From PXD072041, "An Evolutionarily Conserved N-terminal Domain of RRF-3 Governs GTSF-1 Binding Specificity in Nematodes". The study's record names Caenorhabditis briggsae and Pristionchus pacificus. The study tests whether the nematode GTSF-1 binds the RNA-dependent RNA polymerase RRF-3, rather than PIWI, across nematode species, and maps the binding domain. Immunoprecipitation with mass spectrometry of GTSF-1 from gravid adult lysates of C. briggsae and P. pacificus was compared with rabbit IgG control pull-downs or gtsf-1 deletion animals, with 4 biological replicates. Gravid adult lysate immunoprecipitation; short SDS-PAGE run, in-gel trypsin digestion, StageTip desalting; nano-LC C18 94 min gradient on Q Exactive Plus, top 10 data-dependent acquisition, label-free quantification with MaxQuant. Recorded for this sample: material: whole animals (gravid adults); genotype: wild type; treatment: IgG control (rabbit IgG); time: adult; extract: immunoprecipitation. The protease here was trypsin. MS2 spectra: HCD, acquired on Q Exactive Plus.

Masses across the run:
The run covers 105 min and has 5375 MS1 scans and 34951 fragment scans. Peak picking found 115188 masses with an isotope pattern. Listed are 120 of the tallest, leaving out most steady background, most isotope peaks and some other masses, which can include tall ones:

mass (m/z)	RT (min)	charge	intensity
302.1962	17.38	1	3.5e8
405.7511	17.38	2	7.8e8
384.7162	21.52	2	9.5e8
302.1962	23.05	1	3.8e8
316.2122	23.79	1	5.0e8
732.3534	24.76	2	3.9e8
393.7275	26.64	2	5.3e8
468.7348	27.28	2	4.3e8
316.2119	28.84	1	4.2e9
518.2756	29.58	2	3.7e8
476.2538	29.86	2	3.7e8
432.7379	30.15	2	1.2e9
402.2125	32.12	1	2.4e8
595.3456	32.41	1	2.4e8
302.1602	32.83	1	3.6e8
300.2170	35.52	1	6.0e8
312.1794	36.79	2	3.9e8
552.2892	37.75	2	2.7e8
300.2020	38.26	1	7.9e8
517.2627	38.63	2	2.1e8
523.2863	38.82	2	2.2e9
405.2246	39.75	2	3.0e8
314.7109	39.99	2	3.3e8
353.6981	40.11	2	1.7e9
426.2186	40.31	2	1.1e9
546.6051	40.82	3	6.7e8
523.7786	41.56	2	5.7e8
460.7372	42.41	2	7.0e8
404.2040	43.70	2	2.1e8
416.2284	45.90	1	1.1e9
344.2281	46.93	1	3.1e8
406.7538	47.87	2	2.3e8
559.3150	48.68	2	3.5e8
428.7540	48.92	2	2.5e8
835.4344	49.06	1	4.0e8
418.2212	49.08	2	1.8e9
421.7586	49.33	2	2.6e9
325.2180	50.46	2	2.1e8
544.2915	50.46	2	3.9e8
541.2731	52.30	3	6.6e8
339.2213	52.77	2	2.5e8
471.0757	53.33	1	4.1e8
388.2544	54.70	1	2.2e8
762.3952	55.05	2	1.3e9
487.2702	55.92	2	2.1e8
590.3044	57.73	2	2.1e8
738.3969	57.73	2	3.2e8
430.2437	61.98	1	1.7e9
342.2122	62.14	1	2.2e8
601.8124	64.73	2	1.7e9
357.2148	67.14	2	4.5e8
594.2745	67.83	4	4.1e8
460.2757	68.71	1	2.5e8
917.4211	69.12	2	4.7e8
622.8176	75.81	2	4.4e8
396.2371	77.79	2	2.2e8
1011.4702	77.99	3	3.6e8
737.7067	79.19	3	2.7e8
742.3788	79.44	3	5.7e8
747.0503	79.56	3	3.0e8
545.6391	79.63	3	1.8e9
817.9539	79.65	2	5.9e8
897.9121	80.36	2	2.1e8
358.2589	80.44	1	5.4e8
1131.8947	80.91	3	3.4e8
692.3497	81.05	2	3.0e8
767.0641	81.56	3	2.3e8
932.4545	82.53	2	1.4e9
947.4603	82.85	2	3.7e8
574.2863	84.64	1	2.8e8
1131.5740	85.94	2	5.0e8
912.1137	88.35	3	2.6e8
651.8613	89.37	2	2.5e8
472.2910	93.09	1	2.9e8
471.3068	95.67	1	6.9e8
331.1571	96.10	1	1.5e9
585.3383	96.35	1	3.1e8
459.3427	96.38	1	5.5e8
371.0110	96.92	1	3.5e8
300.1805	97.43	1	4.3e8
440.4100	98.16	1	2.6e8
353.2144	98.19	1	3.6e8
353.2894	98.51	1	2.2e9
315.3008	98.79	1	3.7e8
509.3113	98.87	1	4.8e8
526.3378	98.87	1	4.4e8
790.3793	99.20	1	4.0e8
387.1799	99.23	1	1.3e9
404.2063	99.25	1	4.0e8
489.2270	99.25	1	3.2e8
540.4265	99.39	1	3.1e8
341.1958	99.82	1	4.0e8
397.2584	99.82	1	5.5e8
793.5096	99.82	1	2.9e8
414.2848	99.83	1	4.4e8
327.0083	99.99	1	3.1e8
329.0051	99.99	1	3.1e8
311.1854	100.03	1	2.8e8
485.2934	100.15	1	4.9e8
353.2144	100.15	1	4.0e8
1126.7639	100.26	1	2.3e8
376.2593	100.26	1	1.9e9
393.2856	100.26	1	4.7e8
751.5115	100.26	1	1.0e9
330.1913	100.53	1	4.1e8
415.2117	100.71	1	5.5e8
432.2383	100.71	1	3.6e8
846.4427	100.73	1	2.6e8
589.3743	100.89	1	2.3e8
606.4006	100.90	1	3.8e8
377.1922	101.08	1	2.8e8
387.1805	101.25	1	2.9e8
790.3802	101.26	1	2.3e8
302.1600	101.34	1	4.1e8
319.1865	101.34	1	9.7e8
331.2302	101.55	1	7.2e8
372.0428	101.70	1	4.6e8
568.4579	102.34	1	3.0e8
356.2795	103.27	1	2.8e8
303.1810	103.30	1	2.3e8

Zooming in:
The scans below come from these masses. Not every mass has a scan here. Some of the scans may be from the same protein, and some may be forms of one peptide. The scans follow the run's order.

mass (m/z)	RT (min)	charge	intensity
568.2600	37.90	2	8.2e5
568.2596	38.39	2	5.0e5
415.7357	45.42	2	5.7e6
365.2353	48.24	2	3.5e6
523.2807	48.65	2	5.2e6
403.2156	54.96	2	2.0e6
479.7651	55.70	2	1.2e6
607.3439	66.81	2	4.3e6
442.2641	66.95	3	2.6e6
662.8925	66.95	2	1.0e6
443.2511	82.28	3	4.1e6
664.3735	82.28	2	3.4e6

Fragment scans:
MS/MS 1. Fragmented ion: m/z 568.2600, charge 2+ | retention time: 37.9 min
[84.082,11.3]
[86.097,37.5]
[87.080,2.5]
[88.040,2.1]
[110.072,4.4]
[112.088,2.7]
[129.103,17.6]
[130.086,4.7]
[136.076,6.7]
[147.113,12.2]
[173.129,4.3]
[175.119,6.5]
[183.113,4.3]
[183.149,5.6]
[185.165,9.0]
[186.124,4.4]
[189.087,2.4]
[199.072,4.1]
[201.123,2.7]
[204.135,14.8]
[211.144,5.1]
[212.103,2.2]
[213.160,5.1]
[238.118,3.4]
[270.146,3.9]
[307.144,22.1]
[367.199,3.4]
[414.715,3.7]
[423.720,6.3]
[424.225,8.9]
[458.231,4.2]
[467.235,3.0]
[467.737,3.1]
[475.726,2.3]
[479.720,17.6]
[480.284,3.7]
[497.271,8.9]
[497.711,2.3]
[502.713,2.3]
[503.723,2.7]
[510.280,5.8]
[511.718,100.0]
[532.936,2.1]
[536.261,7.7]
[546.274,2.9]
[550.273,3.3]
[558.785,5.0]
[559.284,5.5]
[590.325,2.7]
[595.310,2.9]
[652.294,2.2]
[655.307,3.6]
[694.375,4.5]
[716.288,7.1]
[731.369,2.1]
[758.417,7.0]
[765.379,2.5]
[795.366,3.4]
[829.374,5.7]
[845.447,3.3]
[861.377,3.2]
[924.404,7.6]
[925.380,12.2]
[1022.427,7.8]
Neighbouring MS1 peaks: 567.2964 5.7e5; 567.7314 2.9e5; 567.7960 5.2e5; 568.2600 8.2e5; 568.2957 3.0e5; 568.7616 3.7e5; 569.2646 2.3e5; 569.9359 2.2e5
Best match: IPGGM(+15.99)IEDC(+57.02)K
Probability: 90%
Not ruled out: none
Marked peaks:
147.113 y1
307.144 y2
925.380 y8
1022.427 y9
511.718 y9^2
211.144 b2
829.374 b8
129.103 y1-H2O
130.086 y1-NH3
861.377 y8-CH4SO
479.720 y9-CH4SO^2
502.713 y9-H2O^2
765.379 b8-CH4SO
183.149 a2
536.261 precursor-CH4SO^2
212.103 internal PGG
84.082 imm(K-NH3)
86.097 imm(L/I)
88.040 imm(D)

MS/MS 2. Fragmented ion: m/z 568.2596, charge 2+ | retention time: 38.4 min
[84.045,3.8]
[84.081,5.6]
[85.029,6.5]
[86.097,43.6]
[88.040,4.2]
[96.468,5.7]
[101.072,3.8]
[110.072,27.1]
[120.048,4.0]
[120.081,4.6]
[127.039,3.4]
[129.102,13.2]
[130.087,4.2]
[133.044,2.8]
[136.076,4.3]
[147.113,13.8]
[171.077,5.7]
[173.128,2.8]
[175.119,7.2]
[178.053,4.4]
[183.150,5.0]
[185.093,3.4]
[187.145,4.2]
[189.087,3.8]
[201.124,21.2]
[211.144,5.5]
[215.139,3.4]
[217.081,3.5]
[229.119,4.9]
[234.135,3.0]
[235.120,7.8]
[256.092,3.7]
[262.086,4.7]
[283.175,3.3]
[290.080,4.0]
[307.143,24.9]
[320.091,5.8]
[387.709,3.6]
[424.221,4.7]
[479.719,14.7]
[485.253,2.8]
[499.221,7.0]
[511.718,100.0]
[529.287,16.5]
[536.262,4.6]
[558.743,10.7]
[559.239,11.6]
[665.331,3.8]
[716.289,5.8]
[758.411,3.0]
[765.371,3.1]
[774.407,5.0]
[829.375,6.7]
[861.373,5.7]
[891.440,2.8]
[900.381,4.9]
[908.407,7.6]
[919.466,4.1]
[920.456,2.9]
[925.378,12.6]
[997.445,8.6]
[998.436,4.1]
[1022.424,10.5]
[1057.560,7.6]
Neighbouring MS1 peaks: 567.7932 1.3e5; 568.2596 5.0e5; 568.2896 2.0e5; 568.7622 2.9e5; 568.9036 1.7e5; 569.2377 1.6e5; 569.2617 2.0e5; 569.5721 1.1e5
Same precursor as scan 1 and at about the same time. Recurring here: that scan's b2, b8, y1, y2, y8, y9 and y9^2.
Best match: IPGGM(+15.99)IEDC(+57.02)K
Probability: 90%
Not ruled out: none
Marked peaks:
147.113 y1
307.143 y2
925.378 y8
1022.424 y9
511.718 y9^2
211.144 b2
829.375 b8
129.102 y1-H2O
130.087 y1-NH3
861.373 y8-CH4SO
479.719 y9-CH4SO^2
183.150 a2
536.262 precursor-CH4SO^2
262.086 internal GGM(+15.99)
84.045 imm(E-H2O)
84.081 imm(K-NH3)
86.097 imm(L/I)
88.040 imm(D)
133.044 imm(C(cam))

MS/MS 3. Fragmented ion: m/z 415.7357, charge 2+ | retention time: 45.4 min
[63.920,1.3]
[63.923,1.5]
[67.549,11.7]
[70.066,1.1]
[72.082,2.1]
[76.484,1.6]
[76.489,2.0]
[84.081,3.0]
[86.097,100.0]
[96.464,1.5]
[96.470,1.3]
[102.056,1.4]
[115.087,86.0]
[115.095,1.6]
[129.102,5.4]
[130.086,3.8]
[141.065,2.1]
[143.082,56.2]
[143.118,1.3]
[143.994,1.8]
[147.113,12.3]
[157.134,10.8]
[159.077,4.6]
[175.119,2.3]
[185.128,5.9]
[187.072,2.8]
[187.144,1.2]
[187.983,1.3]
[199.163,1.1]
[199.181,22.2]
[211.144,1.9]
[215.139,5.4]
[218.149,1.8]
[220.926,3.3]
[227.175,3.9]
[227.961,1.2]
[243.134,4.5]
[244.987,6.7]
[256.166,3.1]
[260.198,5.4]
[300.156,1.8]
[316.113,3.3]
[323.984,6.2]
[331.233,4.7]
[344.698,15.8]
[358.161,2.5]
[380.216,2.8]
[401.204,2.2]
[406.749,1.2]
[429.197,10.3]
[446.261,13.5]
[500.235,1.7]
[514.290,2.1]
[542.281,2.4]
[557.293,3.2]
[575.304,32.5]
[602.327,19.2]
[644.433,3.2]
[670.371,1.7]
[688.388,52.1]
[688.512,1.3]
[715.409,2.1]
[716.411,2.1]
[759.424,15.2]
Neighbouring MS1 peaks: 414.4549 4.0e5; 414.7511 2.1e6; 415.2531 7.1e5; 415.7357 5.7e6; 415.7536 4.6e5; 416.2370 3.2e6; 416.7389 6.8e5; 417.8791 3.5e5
Best match: AALEDAIK
Probability: 99%
Not ruled out: none
Marked peaks:
147.113 y1
260.198 y2
331.233 y3
446.261 y4
575.304 y5
688.388 y6
344.698 y6^2
759.424 y7
380.216 y7^2
143.082 b2
256.166 b3
500.235 b5
129.102 y1-H2O
130.086 y1-NH3
557.293 y5-H2O
670.371 y6-H2O
115.087 a2
157.134 internal AL-CO
159.077 internal DA-CO
185.128 internal AL
187.072 internal DA
215.139 internal LE-CO
243.134 internal LE
300.156 internal DAI
316.113 internal EDA
358.161 internal LED
429.197 internal ALED
84.081 imm(K-NH3)
86.097 imm(L/I)
102.056 imm(E)

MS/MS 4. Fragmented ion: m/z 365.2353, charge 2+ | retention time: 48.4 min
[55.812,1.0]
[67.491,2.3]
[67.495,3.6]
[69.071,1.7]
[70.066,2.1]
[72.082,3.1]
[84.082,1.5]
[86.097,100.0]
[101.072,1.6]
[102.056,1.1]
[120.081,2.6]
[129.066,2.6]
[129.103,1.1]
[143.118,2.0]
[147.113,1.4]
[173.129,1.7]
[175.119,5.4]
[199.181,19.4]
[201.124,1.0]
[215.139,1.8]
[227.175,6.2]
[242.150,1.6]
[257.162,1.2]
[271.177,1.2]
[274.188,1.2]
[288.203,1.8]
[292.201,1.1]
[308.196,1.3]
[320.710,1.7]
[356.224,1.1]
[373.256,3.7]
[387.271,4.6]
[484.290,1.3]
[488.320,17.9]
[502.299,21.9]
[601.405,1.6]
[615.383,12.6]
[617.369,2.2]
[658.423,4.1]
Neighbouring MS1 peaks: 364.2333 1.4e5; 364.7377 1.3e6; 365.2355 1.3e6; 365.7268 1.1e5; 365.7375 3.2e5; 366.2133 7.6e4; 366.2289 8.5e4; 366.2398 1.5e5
Best match: AGITVLR
Probability: 99%
Not ruled out: none
Marked peaks:
175.119 y1
288.203 y2
387.271 y3
488.320 y4
601.405 y5
658.423 y6
129.066 b2
242.150 b3
271.177 y2-NH3
292.201 y5-H2O^2
320.710 y6-H2O^2
101.072 a2
173.129 internal TV-CO
201.124 internal TV
215.139 internal IT
72.082 imm(V)
86.097 imm(L/I)

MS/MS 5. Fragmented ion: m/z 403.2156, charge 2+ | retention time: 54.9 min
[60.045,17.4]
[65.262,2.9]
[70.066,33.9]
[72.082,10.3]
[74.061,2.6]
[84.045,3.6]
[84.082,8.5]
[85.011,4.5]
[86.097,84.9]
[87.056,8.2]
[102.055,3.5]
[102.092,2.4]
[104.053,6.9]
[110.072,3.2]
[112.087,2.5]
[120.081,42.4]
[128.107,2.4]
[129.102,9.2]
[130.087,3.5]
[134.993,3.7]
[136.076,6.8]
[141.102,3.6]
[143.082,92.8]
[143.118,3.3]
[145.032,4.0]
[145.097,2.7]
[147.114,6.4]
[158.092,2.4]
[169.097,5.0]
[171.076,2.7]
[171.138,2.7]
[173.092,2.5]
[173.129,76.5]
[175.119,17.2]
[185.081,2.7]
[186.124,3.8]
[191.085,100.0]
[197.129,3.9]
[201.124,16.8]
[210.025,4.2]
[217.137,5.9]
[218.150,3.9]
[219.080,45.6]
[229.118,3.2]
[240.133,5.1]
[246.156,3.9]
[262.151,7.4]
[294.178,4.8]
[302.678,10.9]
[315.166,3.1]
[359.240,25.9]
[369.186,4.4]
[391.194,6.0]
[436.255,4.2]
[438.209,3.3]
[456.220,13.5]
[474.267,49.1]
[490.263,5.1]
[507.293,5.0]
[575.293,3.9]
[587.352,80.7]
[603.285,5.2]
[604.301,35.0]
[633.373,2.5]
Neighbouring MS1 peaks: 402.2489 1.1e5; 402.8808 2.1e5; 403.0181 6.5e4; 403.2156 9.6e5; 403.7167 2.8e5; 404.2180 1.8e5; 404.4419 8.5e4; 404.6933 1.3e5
Best match: SMIDIAR
Probability: 98%
Not ruled out: none
Marked peaks:
175.119 y1
246.156 y2
359.240 y3
474.267 y4
587.352 y5
294.178 y5^2
219.080 b2
158.092 y1-NH3
60.045 a1
191.085 a2
201.124 internal ID-CO
229.118 internal ID
86.097 imm(L/I)
104.053 imm(M)
112.087 imm(R-NH3)

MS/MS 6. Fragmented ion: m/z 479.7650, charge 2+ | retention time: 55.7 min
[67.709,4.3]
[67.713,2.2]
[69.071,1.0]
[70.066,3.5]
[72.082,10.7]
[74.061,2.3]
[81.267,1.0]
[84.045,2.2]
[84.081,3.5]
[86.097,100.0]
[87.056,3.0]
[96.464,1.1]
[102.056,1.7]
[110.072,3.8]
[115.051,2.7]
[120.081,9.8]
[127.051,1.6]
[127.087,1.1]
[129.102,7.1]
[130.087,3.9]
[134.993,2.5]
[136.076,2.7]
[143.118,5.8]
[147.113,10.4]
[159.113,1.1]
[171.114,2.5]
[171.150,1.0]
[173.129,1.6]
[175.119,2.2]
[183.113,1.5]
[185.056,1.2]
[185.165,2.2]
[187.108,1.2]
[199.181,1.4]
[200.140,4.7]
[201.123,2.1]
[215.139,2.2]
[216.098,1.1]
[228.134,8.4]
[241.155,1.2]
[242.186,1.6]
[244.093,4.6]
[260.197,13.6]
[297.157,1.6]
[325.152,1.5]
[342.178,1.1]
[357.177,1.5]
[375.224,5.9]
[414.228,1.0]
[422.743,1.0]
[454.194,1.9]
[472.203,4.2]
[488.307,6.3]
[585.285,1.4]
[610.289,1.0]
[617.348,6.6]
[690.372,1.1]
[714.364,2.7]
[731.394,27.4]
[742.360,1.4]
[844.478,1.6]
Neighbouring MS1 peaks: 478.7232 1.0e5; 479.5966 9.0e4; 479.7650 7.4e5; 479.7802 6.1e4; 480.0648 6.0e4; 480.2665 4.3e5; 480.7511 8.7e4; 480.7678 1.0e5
Best match: GGINEIDIK
Probability: 99%
Not ruled out: none
Marked peaks:
147.113 y1
260.197 y2
375.224 y3
488.307 y4
617.348 y5
731.394 y6
844.478 y7
422.743 y7^2
115.051 b2
228.134 b3
342.178 b4
129.102 y1-H2O
130.087 y1-NH3
242.186 y2-H2O
714.364 y6-NH3
414.228 y7-NH3^2
325.152 b4-NH3
454.194 b5-NH3
87.056 a2
200.140 a3
143.118 internal GI-CO
171.114 internal GI
216.098 internal NE-CO
244.093 internal NE
357.177 internal INE
472.203 internal NEID
84.045 imm(E-H2O)
84.081 imm(K-NH3)
86.097 imm(L/I)
102.056 imm(E)

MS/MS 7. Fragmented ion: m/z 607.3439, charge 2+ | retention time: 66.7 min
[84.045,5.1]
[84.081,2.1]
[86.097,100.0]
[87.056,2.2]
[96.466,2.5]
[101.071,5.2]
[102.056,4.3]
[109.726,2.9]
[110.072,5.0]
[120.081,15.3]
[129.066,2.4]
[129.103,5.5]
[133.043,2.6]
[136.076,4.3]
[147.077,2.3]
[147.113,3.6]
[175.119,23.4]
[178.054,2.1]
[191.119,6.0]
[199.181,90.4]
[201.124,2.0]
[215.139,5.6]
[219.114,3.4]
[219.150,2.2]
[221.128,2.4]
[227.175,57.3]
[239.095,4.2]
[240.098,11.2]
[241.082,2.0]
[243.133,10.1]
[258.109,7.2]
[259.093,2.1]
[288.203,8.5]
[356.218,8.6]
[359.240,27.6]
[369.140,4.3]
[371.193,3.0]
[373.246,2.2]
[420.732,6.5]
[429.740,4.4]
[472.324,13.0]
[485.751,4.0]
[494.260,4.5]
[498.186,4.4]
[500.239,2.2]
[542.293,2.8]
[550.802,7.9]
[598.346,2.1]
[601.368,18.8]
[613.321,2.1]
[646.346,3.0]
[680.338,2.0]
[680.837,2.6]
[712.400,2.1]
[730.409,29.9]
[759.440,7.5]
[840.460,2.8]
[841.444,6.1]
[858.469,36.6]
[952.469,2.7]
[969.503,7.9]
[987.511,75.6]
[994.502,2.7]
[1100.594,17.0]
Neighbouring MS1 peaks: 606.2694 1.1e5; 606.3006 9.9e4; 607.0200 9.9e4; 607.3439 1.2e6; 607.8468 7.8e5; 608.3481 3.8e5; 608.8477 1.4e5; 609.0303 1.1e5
Best match: ILEQEEIAIR
Probability: 99%
Not ruled out: none
Marked peaks:
175.119 y1
288.203 y2
359.240 y3
472.324 y4
601.368 y5
730.409 y6
858.469 y7
429.740 y7^2
987.511 y8
494.260 y8^2
1100.594 y9
550.802 y9^2
227.175 b2
356.218 b3
613.321 b5
712.400 y6-H2O
840.460 y7-H2O
841.444 y7-NH3
420.732 y7-H2O^2
969.503 y8-H2O
485.751 y8-NH3^2
542.293 y9-NH3^2
199.181 a2
215.139 internal LE-CO
240.098 internal EQ-H2O
241.082 internal EE-H2O
243.133 internal LE
258.109 internal EQ
259.093 internal EE
371.193 internal LEQ
500.239 internal LEQE
84.045 imm(E-H2O)
86.097 imm(L/I)
101.071 imm(Q)
102.056 imm(E)

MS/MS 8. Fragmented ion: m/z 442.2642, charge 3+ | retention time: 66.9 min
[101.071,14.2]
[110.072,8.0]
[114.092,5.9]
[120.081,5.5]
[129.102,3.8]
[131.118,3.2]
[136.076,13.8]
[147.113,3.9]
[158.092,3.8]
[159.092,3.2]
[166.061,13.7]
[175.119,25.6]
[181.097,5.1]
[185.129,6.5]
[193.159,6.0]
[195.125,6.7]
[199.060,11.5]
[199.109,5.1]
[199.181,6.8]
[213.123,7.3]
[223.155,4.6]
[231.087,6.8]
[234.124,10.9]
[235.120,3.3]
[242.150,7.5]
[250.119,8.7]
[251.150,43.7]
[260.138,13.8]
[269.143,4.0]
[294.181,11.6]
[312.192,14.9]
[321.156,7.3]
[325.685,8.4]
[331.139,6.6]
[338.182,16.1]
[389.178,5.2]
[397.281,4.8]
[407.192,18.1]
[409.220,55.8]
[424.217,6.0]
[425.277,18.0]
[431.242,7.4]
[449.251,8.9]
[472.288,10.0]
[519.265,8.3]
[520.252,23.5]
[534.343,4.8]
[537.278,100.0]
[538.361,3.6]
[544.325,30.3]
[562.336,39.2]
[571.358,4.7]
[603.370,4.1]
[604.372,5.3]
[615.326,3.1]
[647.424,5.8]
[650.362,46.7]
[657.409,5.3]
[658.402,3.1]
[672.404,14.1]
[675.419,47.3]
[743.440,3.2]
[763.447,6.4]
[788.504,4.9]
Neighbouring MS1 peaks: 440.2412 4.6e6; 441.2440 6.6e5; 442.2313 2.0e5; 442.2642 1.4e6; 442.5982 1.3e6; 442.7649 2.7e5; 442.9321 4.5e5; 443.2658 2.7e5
Best match: IHPTIIIQAYR
Probability: 99%
Not ruled out: none
Marked peaks:
175.119 y1
338.182 y2
409.220 y3
537.278 y4
269.143 y4^2
650.362 y5
325.685 y5^2
763.447 y6
251.150 b2
449.251 b4
562.336 b5
675.419 b6
788.504 b7
158.092 y1-NH3
321.156 y2-NH3
519.265 y4-H2O
520.252 y4-NH3
431.242 b4-H2O
544.325 b5-H2O
657.409 b6-H2O
223.155 a2
534.343 a5
647.424 a6
181.097 internal PT-H2O
199.109 internal PT
235.120 internal HP
242.150 internal IQ
294.181 internal PTI-H2O
312.192 internal PTI
425.277 internal PTII
538.361 internal PTIII
101.071 imm(Q)
110.072 imm(H)
136.076 imm(Y)

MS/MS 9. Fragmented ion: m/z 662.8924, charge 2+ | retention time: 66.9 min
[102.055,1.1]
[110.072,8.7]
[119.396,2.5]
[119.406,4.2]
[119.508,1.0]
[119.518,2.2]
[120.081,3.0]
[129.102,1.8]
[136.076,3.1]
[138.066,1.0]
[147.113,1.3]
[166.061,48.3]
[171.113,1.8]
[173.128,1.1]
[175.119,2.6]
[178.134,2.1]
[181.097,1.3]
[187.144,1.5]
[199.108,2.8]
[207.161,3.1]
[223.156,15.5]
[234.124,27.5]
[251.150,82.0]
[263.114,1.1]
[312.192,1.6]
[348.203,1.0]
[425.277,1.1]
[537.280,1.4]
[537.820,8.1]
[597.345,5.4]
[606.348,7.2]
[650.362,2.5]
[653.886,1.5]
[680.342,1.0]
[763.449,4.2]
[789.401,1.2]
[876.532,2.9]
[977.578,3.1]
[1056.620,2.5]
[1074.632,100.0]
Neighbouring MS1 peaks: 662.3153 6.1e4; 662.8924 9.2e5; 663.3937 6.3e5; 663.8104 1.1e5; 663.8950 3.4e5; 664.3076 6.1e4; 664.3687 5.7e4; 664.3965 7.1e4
Same neutral mass as scan 8, in a different charge state and at about the same time. Shared peaks include scan 8's b2, y1, y4, y5 and y6.
Best match: IHPTIIIQAYR
Probability: 99%
Not ruled out: none
Marked peaks:
175.119 y1
537.280 y4
650.362 y5
763.449 y6
876.532 y7
977.578 y8
1074.632 y9
537.820 y9^2
606.348 y10^2
251.150 b2
348.203 b3
1056.620 y9-H2O
597.345 y10-H2O^2
223.156 a2
653.886 precursor-H2O^2
171.113 internal PT-CO
181.097 internal PT-H2O
199.108 internal PT
312.192 internal PTI
425.277 internal PTII
110.072 imm(H)
136.076 imm(Y)

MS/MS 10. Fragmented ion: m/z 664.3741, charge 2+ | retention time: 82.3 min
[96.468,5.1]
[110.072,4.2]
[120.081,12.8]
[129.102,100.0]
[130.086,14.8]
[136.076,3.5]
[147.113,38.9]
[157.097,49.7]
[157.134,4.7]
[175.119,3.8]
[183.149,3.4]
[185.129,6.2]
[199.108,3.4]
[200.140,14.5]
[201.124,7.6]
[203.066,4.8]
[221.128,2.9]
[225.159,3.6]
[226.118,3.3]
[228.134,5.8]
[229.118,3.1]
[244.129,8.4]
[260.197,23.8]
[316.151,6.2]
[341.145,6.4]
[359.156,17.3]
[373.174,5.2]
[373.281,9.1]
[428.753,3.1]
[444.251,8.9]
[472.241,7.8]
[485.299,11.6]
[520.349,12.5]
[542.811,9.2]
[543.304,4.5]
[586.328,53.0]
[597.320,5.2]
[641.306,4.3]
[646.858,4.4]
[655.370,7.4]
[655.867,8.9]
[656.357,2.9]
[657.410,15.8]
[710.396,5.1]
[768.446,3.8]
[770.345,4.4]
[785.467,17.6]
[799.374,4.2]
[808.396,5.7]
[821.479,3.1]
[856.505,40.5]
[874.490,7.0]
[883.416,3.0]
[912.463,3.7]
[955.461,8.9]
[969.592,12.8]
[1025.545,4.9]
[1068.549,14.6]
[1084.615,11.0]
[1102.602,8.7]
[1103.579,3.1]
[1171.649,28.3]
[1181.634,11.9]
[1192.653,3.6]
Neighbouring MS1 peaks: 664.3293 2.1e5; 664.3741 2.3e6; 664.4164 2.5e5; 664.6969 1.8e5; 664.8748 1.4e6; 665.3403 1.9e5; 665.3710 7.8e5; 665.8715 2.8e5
Best match: GVSDLAQHFLLK
Probability: 99%
Not ruled out: none
Marked peaks:
147.113 y1
260.197 y2
373.281 y3
520.349 y4
657.410 y5
785.467 y6
856.505 y7
428.753 y7^2
969.592 y8
485.299 y8^2
1084.615 y9
542.811 y9^2
1171.649 y10
586.328 y10^2
157.097 b2
244.129 b3
359.156 b4
472.241 b5
808.396 b8
955.461 b9
1068.549 b10
1181.634 b11
130.086 y1-NH3
768.446 y6-NH3
226.118 b3-H2O
341.145 b4-H2O
129.102 a2
655.370 precursor-H2O^2
157.134 internal LA-CO
185.129 internal LA
201.124 internal DL-CO
203.066 internal SD
229.118 internal DL
316.151 internal SDL
110.072 imm(H)
120.081 imm(F)
655.867 precursor-H2O^2 M+1

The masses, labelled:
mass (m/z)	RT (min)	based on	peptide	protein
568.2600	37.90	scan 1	IPGGM(+15.99)IEDC(+57.02)K	T-complex protein 1 subunit gamma (A0A2A6B7H4)
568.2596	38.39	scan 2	IPGGM(+15.99)IEDC(+57.02)K	T-complex protein 1 subunit gamma (A0A2A6B7H4)
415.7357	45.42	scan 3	AALEDAIK	T-complex protein 1 subunit gamma (A0A2A6B7H4)
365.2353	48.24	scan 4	AGITVLR	T-complex protein 1 subunit gamma (A0A2A6B7H4)
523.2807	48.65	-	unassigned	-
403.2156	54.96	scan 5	SMIDIAR	T-complex protein 1 subunit gamma (A0A2A6B7H4)
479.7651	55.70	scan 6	GGINEIDIK	T-complex protein 1 subunit gamma (A0A2A6B7H4)
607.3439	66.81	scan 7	ILEQEEIAIR	T-complex protein 1 subunit gamma (A0A2A6B7H4)
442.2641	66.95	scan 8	IHPTIIIQAYR	T-complex protein 1 subunit gamma (A0A2A6B7H4)
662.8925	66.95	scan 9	IHPTIIIQAYR	T-complex protein 1 subunit gamma (A0A2A6B7H4)
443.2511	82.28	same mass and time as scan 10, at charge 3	GVSDLAQHFLLK	T-complex protein 1 subunit gamma (A0A2A6B7H4)
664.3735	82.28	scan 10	GVSDLAQHFLLK	T-complex protein 1 subunit gamma (A0A2A6B7H4)

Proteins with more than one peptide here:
- Scans 1, 2, 3, 4, 5, 6, 7, 8, 9 and 10: 8 peptides of T-complex protein 1 subunit gamma (WBGene00112162, A0A2A6B7H4, Pristionchus pacificus). These scans cover residues 97-103, 135-153, 207-215, 223-232, 286-295 and 314-332 of its 583 residues.